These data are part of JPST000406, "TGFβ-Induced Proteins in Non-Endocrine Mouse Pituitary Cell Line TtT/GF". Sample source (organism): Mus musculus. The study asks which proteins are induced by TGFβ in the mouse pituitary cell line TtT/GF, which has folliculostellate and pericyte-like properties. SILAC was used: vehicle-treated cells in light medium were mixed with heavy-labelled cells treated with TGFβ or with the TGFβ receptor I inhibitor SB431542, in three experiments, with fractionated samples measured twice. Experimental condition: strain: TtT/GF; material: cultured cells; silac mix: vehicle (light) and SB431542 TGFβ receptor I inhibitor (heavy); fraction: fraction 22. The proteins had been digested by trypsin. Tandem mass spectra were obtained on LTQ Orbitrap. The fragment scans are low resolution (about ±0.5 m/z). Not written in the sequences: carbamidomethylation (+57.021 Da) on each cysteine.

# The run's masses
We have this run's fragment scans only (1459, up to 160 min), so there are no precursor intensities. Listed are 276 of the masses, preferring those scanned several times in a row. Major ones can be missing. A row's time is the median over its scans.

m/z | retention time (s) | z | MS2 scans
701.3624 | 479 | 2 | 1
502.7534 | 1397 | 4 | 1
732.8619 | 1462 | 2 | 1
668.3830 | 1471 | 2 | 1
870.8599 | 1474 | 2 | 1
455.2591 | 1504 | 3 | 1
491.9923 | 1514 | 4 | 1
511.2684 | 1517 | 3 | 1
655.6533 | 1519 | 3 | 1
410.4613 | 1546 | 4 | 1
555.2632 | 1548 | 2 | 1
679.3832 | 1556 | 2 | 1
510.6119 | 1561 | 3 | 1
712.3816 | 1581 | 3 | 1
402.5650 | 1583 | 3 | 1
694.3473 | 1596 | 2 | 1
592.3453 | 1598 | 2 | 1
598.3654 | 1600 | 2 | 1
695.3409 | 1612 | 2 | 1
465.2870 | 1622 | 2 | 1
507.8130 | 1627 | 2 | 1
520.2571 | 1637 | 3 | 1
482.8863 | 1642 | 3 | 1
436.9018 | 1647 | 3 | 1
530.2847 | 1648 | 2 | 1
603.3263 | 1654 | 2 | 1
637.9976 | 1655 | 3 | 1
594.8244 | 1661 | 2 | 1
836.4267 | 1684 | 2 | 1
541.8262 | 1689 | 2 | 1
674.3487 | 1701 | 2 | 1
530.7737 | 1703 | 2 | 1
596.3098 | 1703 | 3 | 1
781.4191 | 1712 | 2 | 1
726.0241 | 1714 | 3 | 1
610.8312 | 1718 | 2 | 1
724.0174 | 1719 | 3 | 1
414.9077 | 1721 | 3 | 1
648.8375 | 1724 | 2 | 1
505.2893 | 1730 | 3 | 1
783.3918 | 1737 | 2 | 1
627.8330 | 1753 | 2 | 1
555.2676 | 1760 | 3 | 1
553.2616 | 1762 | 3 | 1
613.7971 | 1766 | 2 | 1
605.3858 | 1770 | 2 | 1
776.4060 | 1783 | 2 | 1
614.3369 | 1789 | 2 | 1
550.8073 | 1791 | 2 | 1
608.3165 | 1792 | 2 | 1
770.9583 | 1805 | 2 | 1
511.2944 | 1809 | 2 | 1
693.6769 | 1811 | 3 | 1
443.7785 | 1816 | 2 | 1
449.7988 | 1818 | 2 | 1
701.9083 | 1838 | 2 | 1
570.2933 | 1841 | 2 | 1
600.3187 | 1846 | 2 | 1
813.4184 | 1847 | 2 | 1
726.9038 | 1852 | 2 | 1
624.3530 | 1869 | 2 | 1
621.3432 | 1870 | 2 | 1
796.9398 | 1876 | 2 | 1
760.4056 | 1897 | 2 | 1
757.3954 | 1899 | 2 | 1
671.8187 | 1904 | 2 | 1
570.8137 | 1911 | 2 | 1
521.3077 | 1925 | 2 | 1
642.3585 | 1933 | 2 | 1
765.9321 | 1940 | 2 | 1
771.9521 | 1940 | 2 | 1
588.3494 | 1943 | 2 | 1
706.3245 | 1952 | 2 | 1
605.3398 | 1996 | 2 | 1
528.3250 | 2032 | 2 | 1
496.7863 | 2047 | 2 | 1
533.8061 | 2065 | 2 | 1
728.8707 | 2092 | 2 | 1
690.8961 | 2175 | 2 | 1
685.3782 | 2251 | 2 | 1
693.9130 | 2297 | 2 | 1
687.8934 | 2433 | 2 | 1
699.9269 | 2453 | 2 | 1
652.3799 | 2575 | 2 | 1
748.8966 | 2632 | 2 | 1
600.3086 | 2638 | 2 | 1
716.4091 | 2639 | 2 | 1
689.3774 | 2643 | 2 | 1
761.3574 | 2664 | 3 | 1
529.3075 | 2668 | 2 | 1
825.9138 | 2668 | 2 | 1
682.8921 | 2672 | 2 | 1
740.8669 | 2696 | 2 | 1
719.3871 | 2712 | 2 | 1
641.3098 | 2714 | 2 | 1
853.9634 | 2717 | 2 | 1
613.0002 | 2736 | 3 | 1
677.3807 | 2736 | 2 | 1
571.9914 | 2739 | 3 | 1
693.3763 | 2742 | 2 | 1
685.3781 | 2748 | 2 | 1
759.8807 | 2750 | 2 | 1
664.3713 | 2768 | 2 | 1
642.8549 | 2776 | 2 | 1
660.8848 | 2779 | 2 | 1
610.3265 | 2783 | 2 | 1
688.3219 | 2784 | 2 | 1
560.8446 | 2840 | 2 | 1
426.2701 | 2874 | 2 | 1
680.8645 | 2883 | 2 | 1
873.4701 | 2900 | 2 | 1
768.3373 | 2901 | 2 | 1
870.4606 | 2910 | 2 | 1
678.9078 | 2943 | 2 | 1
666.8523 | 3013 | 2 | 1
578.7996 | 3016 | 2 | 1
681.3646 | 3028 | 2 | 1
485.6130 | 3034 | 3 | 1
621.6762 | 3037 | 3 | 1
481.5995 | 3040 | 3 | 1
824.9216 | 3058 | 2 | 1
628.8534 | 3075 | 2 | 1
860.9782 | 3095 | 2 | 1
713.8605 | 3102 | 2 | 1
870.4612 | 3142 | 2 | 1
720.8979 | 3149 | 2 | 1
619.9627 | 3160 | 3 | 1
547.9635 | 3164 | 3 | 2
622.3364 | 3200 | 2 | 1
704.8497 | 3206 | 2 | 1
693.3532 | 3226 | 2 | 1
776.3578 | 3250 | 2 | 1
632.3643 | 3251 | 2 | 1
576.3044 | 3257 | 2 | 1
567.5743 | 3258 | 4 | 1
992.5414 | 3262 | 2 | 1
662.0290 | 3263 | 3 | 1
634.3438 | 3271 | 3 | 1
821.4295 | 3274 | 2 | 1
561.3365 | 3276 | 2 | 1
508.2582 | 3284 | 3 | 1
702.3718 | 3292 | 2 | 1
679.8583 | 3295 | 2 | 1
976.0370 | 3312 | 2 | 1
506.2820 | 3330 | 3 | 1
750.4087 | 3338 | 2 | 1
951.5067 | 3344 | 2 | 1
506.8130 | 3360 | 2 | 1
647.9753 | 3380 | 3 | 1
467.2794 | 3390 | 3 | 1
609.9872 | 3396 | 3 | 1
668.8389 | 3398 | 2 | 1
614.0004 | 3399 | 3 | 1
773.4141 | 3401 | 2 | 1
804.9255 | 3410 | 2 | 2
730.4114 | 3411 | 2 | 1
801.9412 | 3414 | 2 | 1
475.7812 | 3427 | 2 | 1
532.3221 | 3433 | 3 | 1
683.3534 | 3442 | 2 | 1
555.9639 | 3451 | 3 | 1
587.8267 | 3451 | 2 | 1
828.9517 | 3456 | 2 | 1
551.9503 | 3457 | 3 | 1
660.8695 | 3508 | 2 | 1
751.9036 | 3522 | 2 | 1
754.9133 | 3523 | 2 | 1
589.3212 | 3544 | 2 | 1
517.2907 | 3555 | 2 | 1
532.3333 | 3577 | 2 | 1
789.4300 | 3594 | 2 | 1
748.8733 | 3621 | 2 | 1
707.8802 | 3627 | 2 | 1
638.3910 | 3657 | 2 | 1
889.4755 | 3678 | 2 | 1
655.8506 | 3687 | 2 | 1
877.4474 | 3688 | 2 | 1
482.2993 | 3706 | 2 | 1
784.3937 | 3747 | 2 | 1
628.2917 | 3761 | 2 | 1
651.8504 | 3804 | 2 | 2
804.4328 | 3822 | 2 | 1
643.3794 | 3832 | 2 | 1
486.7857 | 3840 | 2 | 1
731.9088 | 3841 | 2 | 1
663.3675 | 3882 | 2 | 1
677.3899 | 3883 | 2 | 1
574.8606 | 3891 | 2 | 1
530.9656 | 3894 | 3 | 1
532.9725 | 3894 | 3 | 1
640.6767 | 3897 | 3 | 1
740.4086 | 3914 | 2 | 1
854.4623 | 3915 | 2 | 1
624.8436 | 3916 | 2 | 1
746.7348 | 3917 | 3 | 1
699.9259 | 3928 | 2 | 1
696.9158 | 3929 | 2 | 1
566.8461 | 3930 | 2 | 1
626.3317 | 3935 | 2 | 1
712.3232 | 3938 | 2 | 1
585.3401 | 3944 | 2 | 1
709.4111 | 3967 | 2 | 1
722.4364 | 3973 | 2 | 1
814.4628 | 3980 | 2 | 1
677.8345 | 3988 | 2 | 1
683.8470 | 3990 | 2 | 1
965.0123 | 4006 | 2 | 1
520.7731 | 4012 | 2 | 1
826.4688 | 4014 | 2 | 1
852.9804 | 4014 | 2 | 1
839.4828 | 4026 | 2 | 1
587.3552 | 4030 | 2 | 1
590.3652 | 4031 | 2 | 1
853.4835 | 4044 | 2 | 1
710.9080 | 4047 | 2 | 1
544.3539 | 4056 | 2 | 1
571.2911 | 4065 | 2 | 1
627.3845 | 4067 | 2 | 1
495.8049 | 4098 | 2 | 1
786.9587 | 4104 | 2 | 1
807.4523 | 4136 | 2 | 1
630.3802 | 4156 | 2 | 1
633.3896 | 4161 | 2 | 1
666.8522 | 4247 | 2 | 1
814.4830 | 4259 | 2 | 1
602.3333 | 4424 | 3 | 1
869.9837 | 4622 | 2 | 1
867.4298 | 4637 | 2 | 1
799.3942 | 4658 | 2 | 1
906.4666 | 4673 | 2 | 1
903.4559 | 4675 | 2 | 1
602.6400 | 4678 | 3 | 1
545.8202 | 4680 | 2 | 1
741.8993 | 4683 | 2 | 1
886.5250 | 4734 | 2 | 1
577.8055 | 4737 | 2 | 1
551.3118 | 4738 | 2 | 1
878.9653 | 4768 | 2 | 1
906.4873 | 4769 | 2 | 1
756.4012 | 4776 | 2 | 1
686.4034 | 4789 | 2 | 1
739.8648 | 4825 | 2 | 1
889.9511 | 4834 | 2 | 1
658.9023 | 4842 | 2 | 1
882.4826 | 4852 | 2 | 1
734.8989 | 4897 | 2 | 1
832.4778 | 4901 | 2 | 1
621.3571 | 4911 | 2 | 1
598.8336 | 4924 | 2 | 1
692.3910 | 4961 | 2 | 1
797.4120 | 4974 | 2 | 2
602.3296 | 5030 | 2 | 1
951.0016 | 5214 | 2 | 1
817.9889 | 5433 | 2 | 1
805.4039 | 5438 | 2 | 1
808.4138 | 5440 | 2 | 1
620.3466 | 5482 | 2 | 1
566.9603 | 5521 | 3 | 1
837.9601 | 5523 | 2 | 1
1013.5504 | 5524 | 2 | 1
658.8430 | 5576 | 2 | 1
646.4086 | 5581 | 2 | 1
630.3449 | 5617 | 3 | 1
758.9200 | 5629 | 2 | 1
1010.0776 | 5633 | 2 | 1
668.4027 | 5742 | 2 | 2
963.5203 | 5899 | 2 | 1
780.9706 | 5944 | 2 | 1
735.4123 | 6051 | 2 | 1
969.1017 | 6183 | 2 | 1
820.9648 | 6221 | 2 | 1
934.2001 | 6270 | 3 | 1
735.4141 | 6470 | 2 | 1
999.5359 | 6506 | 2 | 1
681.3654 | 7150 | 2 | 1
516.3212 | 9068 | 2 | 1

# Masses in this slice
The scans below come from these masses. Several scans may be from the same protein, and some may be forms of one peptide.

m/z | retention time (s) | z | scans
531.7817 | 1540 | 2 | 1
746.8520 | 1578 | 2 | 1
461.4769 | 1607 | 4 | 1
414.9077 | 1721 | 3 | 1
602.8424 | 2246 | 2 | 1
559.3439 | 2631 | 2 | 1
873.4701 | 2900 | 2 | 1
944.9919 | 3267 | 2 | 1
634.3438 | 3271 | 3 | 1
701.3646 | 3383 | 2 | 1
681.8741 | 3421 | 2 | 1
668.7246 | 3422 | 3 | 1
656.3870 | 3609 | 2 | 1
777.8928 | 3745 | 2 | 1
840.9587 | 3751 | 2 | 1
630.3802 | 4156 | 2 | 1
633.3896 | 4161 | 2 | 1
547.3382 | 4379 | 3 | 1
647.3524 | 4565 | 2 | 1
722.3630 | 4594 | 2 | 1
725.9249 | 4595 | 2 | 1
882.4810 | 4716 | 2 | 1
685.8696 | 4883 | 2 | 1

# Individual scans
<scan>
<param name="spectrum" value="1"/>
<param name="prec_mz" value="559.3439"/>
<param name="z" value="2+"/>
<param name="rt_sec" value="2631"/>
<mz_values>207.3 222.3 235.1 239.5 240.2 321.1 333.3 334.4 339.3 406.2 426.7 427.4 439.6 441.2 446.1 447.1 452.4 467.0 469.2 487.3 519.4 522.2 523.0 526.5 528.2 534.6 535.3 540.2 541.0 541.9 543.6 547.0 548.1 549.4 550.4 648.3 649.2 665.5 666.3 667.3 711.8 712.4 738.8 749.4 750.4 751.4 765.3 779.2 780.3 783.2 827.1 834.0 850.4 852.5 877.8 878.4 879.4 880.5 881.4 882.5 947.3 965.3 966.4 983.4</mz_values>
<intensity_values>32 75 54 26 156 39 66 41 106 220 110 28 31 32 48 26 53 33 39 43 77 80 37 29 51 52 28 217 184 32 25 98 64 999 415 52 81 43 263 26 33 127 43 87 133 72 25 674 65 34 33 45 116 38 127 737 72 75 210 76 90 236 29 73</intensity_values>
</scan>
Explained peaks: 240.2 = y2, 339.3 = y3, 452.4 = y4, 712.4 = y6, 406.2 = b3, 519.4 = b4, 666.3 = b5, 779.2 = b6, 878.4 = b7, 965.3 = b8, 648.3 = b5-H2O, 649.2 = b5-NH3, 850.4 = a7, 667.3 = b5 M+1, 780.3 = b6 M+1, 879.4 = b7 M+1, 966.4 = b8 M+1
Interpretation: R(+6.02)QDLFIVSK(+6.02), confident

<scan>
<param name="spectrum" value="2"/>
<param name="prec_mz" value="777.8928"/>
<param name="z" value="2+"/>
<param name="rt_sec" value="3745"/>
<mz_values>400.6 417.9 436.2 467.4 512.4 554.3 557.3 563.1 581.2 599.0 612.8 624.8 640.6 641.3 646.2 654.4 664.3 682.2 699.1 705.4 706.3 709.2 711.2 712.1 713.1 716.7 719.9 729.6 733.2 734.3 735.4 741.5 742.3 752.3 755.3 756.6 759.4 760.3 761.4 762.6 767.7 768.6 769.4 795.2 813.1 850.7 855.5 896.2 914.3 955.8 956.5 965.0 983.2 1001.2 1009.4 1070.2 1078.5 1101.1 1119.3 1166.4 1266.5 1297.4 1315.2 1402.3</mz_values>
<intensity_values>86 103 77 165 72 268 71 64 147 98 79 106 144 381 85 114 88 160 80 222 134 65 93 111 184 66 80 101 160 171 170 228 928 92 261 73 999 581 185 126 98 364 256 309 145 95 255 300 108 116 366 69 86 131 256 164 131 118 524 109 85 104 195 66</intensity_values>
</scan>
Explained peaks: 467.4 = y4, 554.3 = y5, 641.3 = y6, 742.3 = y7, 855.5 = y8, 956.5 = y9, 1119.3 = y10, 1266.5 = y11, 436.2 = b5, 599.0 = b6, 813.1 = b8, 914.3 = b9, 1001.2 = b10, 581.2 = b6-H2O, 682.2 = b7-H2O, 795.2 = b8-H2O, 768.6 = precursor-H2O++
Interpretation: GGSSFYTLTSSNISK(+6.02), confident

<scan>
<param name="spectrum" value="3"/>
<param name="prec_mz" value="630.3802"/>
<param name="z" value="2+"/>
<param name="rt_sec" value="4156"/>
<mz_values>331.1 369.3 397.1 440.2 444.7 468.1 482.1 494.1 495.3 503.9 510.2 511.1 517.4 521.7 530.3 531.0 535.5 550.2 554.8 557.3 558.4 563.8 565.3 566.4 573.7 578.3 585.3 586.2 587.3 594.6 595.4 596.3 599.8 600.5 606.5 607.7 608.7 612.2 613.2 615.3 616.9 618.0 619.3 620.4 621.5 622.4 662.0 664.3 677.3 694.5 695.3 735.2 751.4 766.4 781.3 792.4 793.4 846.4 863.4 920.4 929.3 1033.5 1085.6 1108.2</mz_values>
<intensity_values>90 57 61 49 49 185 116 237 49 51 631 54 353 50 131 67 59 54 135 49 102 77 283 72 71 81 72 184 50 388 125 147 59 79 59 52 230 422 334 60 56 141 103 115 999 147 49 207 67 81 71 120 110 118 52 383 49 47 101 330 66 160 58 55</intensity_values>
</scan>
Explained peaks: 331.1 = y3, 494.1 = y4, 565.3 = y5, 664.3 = y6, 735.2 = y7, 792.4 = y8, 863.4 = y9, 920.4 = y10, 1033.5 = y11, 517.4 = y11++, 573.7 = y12++, 397.1 = b4, 468.1 = b5, 596.3 = b7, 766.4 = b9, 1085.6 = b12, 846.4 = y9-NH3, 578.3 = b7-H2O, 677.3 = b8-H2O, 369.3 = a4, 440.2 = a5, 621.5 = precursor-H2O++, 566.4 = y5 M+1, 793.4 = y8 M+1
Interpretation: LLLGAGAVAYGVR, confident

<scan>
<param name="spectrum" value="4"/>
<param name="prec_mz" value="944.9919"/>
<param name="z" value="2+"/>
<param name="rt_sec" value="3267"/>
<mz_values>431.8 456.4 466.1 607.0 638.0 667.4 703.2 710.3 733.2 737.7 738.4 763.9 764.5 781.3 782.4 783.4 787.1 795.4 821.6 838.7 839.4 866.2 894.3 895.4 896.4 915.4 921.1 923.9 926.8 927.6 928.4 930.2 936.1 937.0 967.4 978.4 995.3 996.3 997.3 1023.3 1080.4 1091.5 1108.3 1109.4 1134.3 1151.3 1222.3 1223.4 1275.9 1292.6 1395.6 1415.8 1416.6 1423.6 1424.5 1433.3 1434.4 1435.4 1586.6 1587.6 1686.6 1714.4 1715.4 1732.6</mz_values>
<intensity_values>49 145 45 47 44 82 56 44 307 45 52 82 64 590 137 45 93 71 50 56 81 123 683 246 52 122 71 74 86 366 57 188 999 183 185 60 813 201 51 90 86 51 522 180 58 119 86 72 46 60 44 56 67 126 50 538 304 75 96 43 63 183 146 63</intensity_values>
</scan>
Explained peaks: 466.1 = y3, 781.3 = y6, 894.3 = y7, 1023.3 = y8, 1151.3 = y9, 1222.3 = y10, 1433.3 = y12, 795.4 = y13++, 838.7 = y14++, 456.4 = b4, 667.4 = b6, 738.4 = b7, 866.2 = b8, 995.3 = b9, 1108.3 = b10, 1292.6 = b12, 1423.6 = b13, 1586.6 = b14, 1714.4 = b15, 1134.3 = y9-NH3, 1416.6 = y12-NH3, 978.4 = b9-NH3, 1091.5 = b10-NH3, 710.3 = a7, 1080.4 = a10, 1395.6 = a13, 1686.6 = a15, 936.1 = precursor-H2O++, 782.4 = y6 M+1, 895.4 = y7 M+1, 996.3 = b9 M+1, 1109.4 = b10 M+1, 1223.4 = y10 M+1, 1424.5 = b13 M+1, 1434.4 = y12 M+1, 1587.6 = b14 M+1, 1715.4 = b15 M+1
Interpretation: VLSRPNAQELPSMYQR, confident

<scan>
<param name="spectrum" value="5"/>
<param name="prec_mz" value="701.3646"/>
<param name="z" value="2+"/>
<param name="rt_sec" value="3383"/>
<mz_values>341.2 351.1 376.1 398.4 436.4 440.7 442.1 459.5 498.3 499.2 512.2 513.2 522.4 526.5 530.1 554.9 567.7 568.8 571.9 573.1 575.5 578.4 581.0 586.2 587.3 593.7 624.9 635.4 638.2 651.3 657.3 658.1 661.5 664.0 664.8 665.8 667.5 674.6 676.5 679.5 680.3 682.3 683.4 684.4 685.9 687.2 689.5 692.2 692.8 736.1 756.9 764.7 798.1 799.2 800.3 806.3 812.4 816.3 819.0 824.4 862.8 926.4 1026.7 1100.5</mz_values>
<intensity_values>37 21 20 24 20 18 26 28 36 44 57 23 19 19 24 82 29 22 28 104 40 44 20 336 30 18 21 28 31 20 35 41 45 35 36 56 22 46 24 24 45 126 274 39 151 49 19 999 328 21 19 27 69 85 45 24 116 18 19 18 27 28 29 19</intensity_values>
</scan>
Explained peaks: 499.2 = y4, 586.2 = y5, 812.4 = y7, 682.3 = y6-NH3, 573.1 = b5-NH3, 799.2 = b7-NH3, 692.2 = precursor-H2O++, 587.3 = y5 M+1, 800.3 = b7-NH3 M+1
Interpretation: QSCTILISTMNK(+6.02), confident

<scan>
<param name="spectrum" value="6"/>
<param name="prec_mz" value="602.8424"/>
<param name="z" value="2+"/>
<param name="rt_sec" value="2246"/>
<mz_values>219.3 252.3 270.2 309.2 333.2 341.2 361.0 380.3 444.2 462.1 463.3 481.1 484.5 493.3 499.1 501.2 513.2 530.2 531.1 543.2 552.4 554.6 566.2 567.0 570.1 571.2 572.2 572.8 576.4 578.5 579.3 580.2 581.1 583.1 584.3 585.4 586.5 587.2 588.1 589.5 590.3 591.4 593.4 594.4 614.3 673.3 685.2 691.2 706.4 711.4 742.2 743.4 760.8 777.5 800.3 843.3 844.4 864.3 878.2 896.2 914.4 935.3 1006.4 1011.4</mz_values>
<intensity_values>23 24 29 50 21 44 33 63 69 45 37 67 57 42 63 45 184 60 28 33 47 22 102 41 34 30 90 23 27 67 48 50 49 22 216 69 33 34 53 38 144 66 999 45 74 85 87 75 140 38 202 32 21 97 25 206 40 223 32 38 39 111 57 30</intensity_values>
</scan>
Explained peaks: 309.2 = y3, 493.3 = y5, 706.4 = y7, 777.5 = y8, 864.3 = y9, 270.2 = b3, 341.2 = b4, 499.1 = b6, 590.3 = y6-NH3, 481.1 = b6-H2O, 580.2 = b7-H2O, 935.3 = y10 or b11-H2O, 593.4 = precursor-H2O++, 591.4 = y6-NH3 M+1
Interpretation: TPAASAVNLAGAR(+6.02), confident

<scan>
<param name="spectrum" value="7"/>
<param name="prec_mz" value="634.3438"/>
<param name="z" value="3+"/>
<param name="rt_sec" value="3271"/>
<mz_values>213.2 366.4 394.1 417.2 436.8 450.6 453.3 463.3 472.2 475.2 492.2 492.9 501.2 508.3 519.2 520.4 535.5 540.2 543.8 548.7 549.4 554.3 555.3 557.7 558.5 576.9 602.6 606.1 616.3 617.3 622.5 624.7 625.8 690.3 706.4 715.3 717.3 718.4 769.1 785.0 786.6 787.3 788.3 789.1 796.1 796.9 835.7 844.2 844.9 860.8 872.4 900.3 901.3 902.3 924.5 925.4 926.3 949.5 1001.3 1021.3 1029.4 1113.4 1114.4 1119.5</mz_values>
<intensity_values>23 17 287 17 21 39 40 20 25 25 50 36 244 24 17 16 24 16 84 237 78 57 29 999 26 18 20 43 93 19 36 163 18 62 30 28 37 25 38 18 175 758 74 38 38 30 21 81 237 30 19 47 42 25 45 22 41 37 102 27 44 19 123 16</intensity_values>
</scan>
Explained peaks: 472.2 = y3, 690.3 = y5, 787.3 = y6, 394.1 = y6++, 900.3 = y7, 1029.4 = y8, 844.9 = y14++, 213.2 = b2, 872.4 = b8, 436.8 = b8++, 1001.3 = b9, 501.2 = b9++, 1114.4 = b10, 557.7 = b10++, 715.3 = b13++, 860.8 = b15++, 548.7 = b10-H2O++, 788.3 = y6 M+1
Interpretation: VLSR(+6.02)PNAQELPSMYQR(+6.02), confident

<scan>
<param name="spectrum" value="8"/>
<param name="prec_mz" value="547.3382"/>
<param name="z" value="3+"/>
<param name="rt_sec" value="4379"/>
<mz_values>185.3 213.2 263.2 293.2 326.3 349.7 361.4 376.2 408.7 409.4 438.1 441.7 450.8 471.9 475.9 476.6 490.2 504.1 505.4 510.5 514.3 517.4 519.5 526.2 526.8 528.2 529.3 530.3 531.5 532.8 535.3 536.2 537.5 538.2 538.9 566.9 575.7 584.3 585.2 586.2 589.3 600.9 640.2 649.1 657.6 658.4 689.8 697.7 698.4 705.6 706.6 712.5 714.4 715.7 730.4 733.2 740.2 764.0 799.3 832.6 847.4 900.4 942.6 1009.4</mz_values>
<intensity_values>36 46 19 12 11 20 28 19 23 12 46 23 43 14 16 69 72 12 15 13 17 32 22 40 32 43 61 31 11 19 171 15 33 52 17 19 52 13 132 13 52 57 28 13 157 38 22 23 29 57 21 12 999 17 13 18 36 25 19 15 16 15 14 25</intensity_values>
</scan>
Explained peaks: 438.1 = y3, 585.2 = y4, 698.4 = y5, 349.7 = y5++, 1009.4 = y8, 600.9 = y10++, 714.4 = y12++, 764.0 = y13++, 213.2 = b2, 528.2 = b10++, 586.2 = y4 M+1
Interpretation: LVINGK(+6.02)PITIFQER(+6.02), confident

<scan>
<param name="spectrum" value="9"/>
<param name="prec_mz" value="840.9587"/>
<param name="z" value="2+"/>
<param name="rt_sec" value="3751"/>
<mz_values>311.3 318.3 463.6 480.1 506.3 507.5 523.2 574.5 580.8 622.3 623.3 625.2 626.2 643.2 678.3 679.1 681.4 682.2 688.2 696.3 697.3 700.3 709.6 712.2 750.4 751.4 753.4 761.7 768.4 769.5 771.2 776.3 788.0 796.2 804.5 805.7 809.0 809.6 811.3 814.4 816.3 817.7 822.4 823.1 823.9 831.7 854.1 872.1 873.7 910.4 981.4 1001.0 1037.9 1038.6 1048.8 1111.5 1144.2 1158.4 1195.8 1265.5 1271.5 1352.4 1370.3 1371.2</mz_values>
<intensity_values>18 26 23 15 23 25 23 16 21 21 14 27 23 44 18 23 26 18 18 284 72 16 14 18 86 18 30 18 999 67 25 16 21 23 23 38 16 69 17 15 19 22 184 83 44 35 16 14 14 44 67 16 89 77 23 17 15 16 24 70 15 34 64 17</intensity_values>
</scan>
Explained peaks: 523.2 = y5, 681.4 = y7, 910.4 = y9, 981.4 = y10, 1038.6 = y11, 1265.5 = y14, 643.2 = b7, 771.2 = b9, 625.2 = b7-H2O, 753.4 = b9-H2O, 831.7 = precursor-H2O++
Interpretation: GMVQGGLGATQSALVGTK(+6.02), confident

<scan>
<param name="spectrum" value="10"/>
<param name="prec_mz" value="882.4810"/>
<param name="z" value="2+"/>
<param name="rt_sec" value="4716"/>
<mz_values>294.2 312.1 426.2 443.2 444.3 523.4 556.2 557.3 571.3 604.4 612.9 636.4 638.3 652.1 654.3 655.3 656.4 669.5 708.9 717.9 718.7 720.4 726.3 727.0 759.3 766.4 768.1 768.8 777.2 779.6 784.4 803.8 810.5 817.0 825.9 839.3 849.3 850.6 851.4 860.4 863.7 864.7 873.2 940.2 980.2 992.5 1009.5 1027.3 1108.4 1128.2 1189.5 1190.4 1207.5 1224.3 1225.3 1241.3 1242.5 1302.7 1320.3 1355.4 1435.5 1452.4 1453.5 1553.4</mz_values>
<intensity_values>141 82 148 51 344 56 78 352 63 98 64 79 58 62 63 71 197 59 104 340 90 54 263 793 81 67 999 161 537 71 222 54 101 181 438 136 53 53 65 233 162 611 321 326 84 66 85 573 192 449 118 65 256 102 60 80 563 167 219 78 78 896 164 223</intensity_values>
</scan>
Explained peaks: 444.3 = y3, 557.3 = y4, 656.4 = y5, 784.4 = y6, 940.2 = y8, 1027.3 = y9, 1128.2 = y10, 1242.5 = y11, 1355.4 = y12, 1452.4 = y13, 727.0 = y13++, 1553.4 = y14, 777.2 = y14++, 825.9 = y15++, 312.1 = b3, 636.4 = b6, 980.2 = b10, 1108.4 = b11, 1207.5 = b12, 1320.3 = b13, 638.3 = y5-H2O, 1224.3 = y11-H2O, 1435.5 = y13-NH3, 717.9 = y13-H2O++, 817.0 = y15-H2O++, 294.2 = b3-H2O, 720.4 = b7-NH3, 1189.5 = b12-H2O, 1302.7 = b13-H2O, 873.2 = precursor-H2O++, 1225.3 = y11-H2O M+1, 1453.5 = y13 M+1
Interpretation: IPTPLNTSGVQVICMK(+6.02), confident

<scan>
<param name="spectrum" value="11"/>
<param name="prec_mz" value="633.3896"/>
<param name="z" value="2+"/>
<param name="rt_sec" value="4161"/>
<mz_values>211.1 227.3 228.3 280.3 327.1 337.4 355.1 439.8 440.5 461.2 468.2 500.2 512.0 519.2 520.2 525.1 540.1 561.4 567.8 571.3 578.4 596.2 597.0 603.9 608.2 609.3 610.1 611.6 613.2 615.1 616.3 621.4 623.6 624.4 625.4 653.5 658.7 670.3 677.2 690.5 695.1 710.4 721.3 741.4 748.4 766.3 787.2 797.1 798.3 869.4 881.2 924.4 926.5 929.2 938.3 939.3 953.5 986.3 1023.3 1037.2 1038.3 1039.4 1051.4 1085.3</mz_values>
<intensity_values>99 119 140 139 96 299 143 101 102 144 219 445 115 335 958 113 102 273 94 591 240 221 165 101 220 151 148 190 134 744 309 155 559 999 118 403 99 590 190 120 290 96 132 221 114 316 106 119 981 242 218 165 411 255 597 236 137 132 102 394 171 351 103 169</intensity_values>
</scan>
Compared with scan 3, this peptide measures about 6.02 Da heavier. Shared peaks include that scan's b5, b7, b9 and b12. Moved by the same mass: that scan's y4 to 500.2, y5 to 571.3, y6 to 670.3, y7 to 741.4, y8 to 798.3.
Explained peaks: 280.3 = y2, 500.2 = y4, 571.3 = y5, 670.3 = y6, 741.4 = y7, 798.3 = y8, 869.4 = y9, 926.5 = y10, 1039.4 = y11, 520.2 = y11++, 468.2 = b5, 525.1 = b6, 596.2 = b7, 766.3 = b9, 986.3 = b11, 1085.3 = b12, 578.4 = b7-H2O, 677.2 = b8-H2O, 748.4 = b9-H2O, 624.4 = precursor-H2O++
Interpretation: LLLGAGAVAYGVR(+6.02), confident

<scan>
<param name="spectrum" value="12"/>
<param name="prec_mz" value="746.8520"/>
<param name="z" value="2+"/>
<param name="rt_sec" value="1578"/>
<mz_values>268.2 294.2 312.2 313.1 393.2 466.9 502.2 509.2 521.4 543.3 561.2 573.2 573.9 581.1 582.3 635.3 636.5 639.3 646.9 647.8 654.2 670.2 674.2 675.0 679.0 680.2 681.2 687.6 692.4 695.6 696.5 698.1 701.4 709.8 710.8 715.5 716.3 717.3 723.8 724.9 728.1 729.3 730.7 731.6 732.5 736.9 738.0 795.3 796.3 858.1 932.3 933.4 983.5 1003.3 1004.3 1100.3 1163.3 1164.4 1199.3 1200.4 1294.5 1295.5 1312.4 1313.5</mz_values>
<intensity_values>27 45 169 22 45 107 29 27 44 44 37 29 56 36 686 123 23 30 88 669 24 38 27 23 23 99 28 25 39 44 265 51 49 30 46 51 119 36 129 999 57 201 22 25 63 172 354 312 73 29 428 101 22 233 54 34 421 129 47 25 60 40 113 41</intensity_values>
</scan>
Explained peaks: 294.2 = y2, 393.2 = y3, 521.4 = y4, 635.3 = y5, 795.3 = y6, 932.3 = y7, 466.9 = y7++, 1003.3 = y8, 502.2 = y8++, 1163.3 = y9, 582.3 = y9++, 647.8 = y10++, 696.5 = y11++, 561.2 = b5, 698.1 = b6, 858.1 = b7, 1100.3 = b9, 1199.3 = b10, 1312.4 = b11, 680.2 = b6-H2O, 670.2 = a6, 738.0 = precursor-H2O++, 636.5 = y5 M+1, 681.2 = b6-H2O M+1, 796.3 = y6 M+1, 933.4 = y7 M+1, 1004.3 = y8 M+1, 1164.4 = y9 M+1, 1200.4 = b10 M+1, 1313.5 = b11 M+1
Interpretation: TPMCAHCNQVIR(+6.02), confident

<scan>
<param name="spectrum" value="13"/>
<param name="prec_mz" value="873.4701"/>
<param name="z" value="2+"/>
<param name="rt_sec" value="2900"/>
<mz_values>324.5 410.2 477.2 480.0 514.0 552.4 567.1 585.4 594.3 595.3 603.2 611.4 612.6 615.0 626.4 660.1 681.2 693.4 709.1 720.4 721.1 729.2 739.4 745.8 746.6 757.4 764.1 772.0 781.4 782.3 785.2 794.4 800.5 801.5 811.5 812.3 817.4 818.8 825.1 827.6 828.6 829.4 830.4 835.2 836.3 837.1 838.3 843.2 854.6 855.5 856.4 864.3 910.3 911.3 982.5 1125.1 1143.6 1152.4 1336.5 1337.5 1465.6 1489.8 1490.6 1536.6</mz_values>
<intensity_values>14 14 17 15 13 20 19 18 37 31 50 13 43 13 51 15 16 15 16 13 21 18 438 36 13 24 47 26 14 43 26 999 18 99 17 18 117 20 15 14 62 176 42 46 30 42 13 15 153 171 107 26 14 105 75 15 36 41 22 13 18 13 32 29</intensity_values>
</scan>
Explained peaks: 603.2 = y7, 757.4 = y9, 854.6 = y10, 911.3 = y11, 982.5 = y12, 1152.4 = y14, 1336.5 = y16, 1490.6 = y18, 745.8 = y18++, 794.4 = y19++, 594.3 = b7, 764.1 = b9, 835.2 = b10, 1143.6 = b14, 1536.6 = b19, 739.4 = y9-H2O, 817.4 = b10-H2O
Interpretation: TGPPGPSGIAGPPGPPGAAGK(+6.02), confident

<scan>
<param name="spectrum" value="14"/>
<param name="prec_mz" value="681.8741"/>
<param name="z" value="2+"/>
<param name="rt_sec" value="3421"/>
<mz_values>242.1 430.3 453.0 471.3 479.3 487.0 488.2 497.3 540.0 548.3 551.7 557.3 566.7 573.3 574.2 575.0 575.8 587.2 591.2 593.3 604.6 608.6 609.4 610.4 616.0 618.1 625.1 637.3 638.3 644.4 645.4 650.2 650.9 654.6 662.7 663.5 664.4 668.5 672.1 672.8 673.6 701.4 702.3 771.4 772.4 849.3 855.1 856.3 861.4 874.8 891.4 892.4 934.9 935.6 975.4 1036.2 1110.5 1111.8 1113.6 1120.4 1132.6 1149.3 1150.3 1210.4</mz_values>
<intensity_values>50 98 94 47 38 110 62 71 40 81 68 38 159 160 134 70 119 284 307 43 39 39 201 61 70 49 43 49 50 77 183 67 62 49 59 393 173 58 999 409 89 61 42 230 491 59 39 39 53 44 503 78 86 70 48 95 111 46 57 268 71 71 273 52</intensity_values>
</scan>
Explained peaks: 497.3 = y5, 644.4 = y6, 772.4 = y8, 1036.2 = y10, 1150.3 = y11, 575.8 = y11++, 591.2 = b5, 1210.4 = b12, 566.7 = y11-H2O++, 573.3 = b5-H2O, 849.3 = b8-NH3, 672.8 = precursor-H2O++
Interpretation: IVNTYGAFGSVTK(+6.02), confident

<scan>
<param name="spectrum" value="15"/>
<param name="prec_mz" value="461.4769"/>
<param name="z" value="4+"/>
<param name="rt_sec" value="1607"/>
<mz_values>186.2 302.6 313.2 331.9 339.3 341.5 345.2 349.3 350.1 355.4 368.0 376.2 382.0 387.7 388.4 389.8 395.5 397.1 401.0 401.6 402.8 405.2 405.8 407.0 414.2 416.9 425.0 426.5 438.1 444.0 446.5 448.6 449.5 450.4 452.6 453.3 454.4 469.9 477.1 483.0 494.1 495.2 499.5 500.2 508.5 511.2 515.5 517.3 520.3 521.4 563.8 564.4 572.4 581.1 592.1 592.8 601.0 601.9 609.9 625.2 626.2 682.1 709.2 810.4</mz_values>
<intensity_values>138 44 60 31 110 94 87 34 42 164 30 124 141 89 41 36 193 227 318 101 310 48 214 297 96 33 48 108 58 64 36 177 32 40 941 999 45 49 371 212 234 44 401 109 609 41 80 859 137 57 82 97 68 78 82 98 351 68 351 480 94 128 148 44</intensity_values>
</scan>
Explained peaks: 349.3 = y3, 402.8 = y7++, 453.3 = y8++, 517.3 = y9++, 345.2 = y9+++, 581.1 = y10++, 609.9 = y11++, 407.0 = y11+++, 483.0 = y13+++, 397.1 = b3, 494.1 = b4, 625.2 = b5, 313.2 = b5++, 682.1 = b6, 341.5 = b6++, 810.4 = b7, 405.8 = b7++, 469.9 = b8++, 520.3 = b9++, 495.2 = b4 M+1, 626.2 = b5 M+1
Interpretation: K(+6.02)FDPMGQQTCSAHPAR(+6.02), confident

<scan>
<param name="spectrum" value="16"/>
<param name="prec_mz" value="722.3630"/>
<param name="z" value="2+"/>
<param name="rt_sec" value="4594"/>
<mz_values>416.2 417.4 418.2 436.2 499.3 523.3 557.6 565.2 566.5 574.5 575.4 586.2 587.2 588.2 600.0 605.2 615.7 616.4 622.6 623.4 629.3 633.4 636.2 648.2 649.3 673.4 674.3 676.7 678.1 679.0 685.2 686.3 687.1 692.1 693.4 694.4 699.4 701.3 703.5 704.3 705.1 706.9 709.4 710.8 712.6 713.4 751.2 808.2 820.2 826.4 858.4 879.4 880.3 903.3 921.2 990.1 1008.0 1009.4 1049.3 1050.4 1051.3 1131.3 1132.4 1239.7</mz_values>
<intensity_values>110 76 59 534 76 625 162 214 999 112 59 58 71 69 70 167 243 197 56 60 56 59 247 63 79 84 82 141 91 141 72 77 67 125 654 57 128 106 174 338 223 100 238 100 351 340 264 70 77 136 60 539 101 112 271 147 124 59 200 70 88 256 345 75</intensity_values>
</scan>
Explained peaks: 436.2 = y4, 523.3 = y5, 636.2 = y6, 693.4 = y7, 879.4 = y8, 1049.3 = y10, 605.2 = y11++, 565.2 = b5, 751.2 = b6, 808.2 = b7, 921.2 = b8, 903.3 = b8-H2O, 694.4 = y7 M+1, 880.3 = y8 M+1, 1050.4 = y10 M+1
Interpretation: YACGLWGLSPASR(+6.02), confident

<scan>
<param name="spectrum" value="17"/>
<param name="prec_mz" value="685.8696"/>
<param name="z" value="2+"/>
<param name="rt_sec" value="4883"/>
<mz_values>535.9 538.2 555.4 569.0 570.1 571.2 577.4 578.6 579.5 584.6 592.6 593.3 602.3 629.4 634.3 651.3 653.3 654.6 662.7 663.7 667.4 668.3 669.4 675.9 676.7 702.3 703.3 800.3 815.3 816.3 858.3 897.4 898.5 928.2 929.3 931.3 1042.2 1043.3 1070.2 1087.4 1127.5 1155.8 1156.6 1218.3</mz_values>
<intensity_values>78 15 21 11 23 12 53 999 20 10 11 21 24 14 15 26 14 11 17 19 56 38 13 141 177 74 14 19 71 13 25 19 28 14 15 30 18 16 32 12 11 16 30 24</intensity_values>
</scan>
Explained peaks: 931.3 = y7, 1156.6 = y9, 578.6 = y9++, 1218.3 = b10, 1070.2 = b9-NH3, 676.7 = precursor-H2O++
Interpretation: LTPQMFQQLMK(+6.02), confident

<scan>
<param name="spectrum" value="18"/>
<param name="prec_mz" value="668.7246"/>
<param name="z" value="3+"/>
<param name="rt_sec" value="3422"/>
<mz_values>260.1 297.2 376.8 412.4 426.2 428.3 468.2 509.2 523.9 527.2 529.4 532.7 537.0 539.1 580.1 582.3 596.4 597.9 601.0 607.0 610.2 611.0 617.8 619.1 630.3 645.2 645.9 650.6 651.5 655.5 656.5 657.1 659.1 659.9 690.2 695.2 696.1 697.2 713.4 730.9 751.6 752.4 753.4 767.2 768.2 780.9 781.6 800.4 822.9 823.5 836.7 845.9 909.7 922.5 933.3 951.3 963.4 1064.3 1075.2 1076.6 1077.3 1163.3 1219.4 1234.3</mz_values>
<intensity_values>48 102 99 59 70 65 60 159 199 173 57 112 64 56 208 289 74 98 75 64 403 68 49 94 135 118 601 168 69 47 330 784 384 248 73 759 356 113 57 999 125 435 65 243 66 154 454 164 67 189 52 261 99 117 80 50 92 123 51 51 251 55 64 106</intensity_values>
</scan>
Explained peaks: 655.5 = y6, 752.4 = y7, 376.8 = y7++, 823.5 = y8, 412.4 = y8++, 922.5 = y9, 610.2 = y12++, 645.9 = y13++, 695.2 = y14++, 730.9 = y15++, 781.6 = y16++, 845.9 = y17++, 297.2 = b3-NH3, 426.2 = b4-NH3, 527.2 = b5-NH3, 532.7 = b11-H2O++, 582.3 = b12-H2O++, 767.2 = b8-H2O or b16++, 753.4 = y7 M+1
Interpretation: QGQETAVAPSLVAPALSK(+6.02)PK(+6.02), confident

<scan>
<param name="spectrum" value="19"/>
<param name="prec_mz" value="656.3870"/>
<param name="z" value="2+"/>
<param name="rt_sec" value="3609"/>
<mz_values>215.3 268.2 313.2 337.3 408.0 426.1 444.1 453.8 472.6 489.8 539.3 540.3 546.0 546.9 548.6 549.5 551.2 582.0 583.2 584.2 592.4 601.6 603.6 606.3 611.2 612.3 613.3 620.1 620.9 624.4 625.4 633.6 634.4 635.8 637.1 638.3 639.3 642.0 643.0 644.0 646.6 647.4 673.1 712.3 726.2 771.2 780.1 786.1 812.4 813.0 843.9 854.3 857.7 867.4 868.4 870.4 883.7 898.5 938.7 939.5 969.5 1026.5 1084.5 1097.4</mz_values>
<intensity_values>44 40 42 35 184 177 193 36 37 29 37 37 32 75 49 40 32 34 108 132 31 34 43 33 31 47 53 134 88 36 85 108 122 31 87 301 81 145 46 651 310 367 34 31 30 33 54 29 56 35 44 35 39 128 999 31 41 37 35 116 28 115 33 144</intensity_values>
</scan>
Explained peaks: 551.2 = y5, 868.4 = y8, 939.5 = y9, 1026.5 = y10, 1097.4 = y11, 444.1 = b5, 426.1 = b5-H2O, 647.4 = precursor-H2O++
Interpretation: LTASAPGYLAITK(+6.02), confident

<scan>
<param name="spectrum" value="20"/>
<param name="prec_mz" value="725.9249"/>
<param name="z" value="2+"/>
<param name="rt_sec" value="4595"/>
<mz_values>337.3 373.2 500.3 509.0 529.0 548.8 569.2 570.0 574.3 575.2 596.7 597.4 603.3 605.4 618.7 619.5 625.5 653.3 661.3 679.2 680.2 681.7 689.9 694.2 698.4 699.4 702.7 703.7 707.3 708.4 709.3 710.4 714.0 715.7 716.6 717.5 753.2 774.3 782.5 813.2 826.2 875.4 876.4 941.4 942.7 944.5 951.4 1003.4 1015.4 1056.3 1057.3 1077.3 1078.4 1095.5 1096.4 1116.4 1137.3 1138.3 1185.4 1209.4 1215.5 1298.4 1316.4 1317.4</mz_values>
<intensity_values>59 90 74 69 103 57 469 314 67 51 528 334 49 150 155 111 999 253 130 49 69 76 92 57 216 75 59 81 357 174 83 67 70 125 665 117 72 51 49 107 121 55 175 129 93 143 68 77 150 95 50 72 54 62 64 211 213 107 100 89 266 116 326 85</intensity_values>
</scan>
Explained peaks: 337.3 = y3, 500.3 = y4, 698.4 = y6, 813.2 = y7, 944.5 = y8, 1015.4 = y9, 1116.4 = y10, 1215.5 = y11, 1316.4 = y12, 753.2 = b7, 951.4 = b9, 1185.4 = b11, 1298.4 = b12, 680.2 = y6-H2O, 1096.4 = b10-H2O, 716.6 = precursor-H2O++, 699.4 = y6 M+1, 1317.4 = y12 M+1
Interpretation: K(+6.02)TVTAMDVVYALK(+6.02), confident

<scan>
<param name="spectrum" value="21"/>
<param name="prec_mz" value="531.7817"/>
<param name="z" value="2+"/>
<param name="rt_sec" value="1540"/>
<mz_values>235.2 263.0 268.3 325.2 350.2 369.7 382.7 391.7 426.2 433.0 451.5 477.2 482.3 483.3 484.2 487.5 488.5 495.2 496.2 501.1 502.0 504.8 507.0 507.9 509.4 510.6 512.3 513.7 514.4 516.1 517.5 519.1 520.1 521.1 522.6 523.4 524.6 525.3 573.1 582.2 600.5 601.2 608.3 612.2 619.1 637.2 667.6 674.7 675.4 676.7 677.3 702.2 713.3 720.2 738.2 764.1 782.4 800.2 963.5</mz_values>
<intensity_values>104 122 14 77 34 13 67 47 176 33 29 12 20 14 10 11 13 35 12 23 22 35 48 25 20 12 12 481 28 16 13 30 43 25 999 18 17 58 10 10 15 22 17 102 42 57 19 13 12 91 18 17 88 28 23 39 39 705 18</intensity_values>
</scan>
Explained peaks: 325.2 = y3, 426.2 = y4, 525.3 = y5, 612.2 = y6, 713.3 = y7, 800.2 = y8, 263.0 = b2, 350.2 = b3, 637.2 = b6, 738.2 = b7, 782.4 = y8-H2O, 433.0 = b4-H2O, 520.1 = b5-H2O, 720.2 = b7-H2O, 235.2 = a2, 522.6 = precursor-H2O++
Interpretation: VYSTSVTGSR(+6.02), confident

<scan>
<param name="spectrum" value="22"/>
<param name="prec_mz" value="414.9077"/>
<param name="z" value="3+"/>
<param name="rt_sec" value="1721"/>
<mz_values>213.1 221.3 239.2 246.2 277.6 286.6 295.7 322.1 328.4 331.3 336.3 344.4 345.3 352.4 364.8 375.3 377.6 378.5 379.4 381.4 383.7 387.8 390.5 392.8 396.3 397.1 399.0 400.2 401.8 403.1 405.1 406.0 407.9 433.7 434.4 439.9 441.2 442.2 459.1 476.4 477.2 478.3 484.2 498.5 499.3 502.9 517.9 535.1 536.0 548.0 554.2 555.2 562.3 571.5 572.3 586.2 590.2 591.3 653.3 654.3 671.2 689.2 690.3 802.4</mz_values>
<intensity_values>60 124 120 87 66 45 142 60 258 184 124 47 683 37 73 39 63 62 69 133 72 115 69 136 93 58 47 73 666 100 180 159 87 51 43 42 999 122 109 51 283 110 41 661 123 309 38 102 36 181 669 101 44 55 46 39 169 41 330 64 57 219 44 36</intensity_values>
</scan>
Explained peaks: 441.2 = y3, 221.3 = y3++, 554.2 = y4, 653.3 = y5, 383.7 = y6++, 502.9 = y8++, 571.5 = y9++, 381.4 = y9+++, 477.2 = b4, 590.2 = b5, 295.7 = b5++, 689.2 = b6, 345.3 = b6++, 802.4 = b7, 401.8 = b7++, 322.1 = b3-H2O, 459.1 = b4-H2O, 336.3 = b6-H2O++, 392.8 = b7-H2O++, 239.2 = b4++ or b2, 442.2 = y3 M+1, 478.3 = b4 M+1, 555.2 = y4 M+1, 591.3 = b5 M+1, 654.3 = y5 M+1, 690.3 = b6 M+1
Interpretation: THTHIVIPYR(+6.02), confident

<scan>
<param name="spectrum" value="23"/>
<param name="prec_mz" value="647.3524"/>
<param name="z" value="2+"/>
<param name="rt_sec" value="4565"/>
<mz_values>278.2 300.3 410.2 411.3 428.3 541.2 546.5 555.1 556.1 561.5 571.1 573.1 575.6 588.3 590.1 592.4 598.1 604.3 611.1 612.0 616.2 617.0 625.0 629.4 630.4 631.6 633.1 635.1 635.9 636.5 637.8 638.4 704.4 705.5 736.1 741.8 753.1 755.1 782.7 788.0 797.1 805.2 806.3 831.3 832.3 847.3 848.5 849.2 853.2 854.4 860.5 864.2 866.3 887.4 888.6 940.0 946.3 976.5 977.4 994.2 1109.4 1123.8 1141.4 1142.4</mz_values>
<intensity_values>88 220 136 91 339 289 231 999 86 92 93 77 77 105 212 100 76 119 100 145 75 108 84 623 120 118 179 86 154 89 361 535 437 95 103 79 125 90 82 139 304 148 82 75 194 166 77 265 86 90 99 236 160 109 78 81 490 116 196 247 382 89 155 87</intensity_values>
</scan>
Explained peaks: 541.2 = y4, 704.4 = y5, 832.3 = y6, 946.3 = y7, 1109.4 = y8, 555.1 = y8++, 590.1 = b5, 753.1 = b6, 866.3 = b7, 994.2 = b8, 1141.4 = b9, 410.2 = y3-H2O, 573.1 = b5-NH3, 736.1 = b6-NH3, 849.2 = b7-NH3, 638.4 = precursor-H2O++, 705.5 = y5 M+1, 1142.4 = b9 M+1
Interpretation: ALYNQYLQFK(+6.02), confident

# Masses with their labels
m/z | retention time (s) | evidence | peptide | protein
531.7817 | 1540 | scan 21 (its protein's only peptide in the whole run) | VYSTSVTGSR(+6.02) | Sh3bgrl3 (rests on one peptide)
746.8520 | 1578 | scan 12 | TPMCAHCNQVIR(+6.02) | Pdlim5
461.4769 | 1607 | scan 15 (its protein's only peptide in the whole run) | K(+6.02)FDPMGQQTCSAHPAR(+6.02) | Nop10 (rests on one peptide)
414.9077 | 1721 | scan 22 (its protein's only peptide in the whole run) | THTHIVIPYR(+6.02) | App (rests on one peptide)
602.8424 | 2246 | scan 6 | TPAASAVNLAGAR(+6.02) | Srrm2
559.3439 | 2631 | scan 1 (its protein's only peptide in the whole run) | R(+6.02)QDLFIVSK(+6.02) | Akr1b1 (rests on one peptide)
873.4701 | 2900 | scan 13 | TGPPGPSGIAGPPGPPGAAGK(+6.02) | Col1a2
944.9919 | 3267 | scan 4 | VLSRPNAQELPSMYQR | Phb2
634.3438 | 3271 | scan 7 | VLSR(+6.02)PNAQELPSMYQR(+6.02) | Phb2
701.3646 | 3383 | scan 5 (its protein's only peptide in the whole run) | QSCTILISTMNK(+6.02) | Dctn1 (rests on one peptide)
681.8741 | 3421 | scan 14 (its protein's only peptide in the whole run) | IVNTYGAFGSVTK(+6.02) | Lmf1 (rests on one peptide)
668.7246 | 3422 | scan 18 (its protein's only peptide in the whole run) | QGQETAVAPSLVAPALSK(+6.02)PK(+6.02) | Mapre1 (rests on one peptide)
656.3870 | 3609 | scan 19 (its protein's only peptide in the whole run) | LTASAPGYLAITK(+6.02) | Cpe (rests on one peptide)
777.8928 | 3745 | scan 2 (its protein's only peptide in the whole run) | GGSSFYTLTSSNISK(+6.02) | Nup133 (rests on one peptide)
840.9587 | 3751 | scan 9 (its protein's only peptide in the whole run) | GMVQGGLGATQSALVGTK(+6.02) | Plin4 (rests on one peptide)
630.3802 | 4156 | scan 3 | LLLGAGAVAYGVR | Phb2
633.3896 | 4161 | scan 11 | LLLGAGAVAYGVR(+6.02) | Phb2
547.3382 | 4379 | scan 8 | LVINGK(+6.02)PITIFQER(+6.02) | Gapdh
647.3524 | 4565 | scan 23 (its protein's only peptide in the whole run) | ALYNQYLQFK(+6.02) | Dst (rests on one peptide)
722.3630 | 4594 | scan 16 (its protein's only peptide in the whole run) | YACGLWGLSPASR(+6.02) | Sf1 (rests on one peptide)
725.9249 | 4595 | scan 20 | K(+6.02)TVTAMDVVYALK(+6.02) | H4c1
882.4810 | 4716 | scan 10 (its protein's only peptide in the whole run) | IPTPLNTSGVQVICMK(+6.02) | Ap2m1 (rests on one peptide)
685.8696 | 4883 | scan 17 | LTPQMFQQLMK(+6.02) | Eif4g1

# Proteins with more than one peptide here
- Scans 3, 4, 7 and 11: 2 peptides of Prohibitin-2 (Phb2, O35129). These scans cover residues 25-37 and 108-123 of its 299 residues.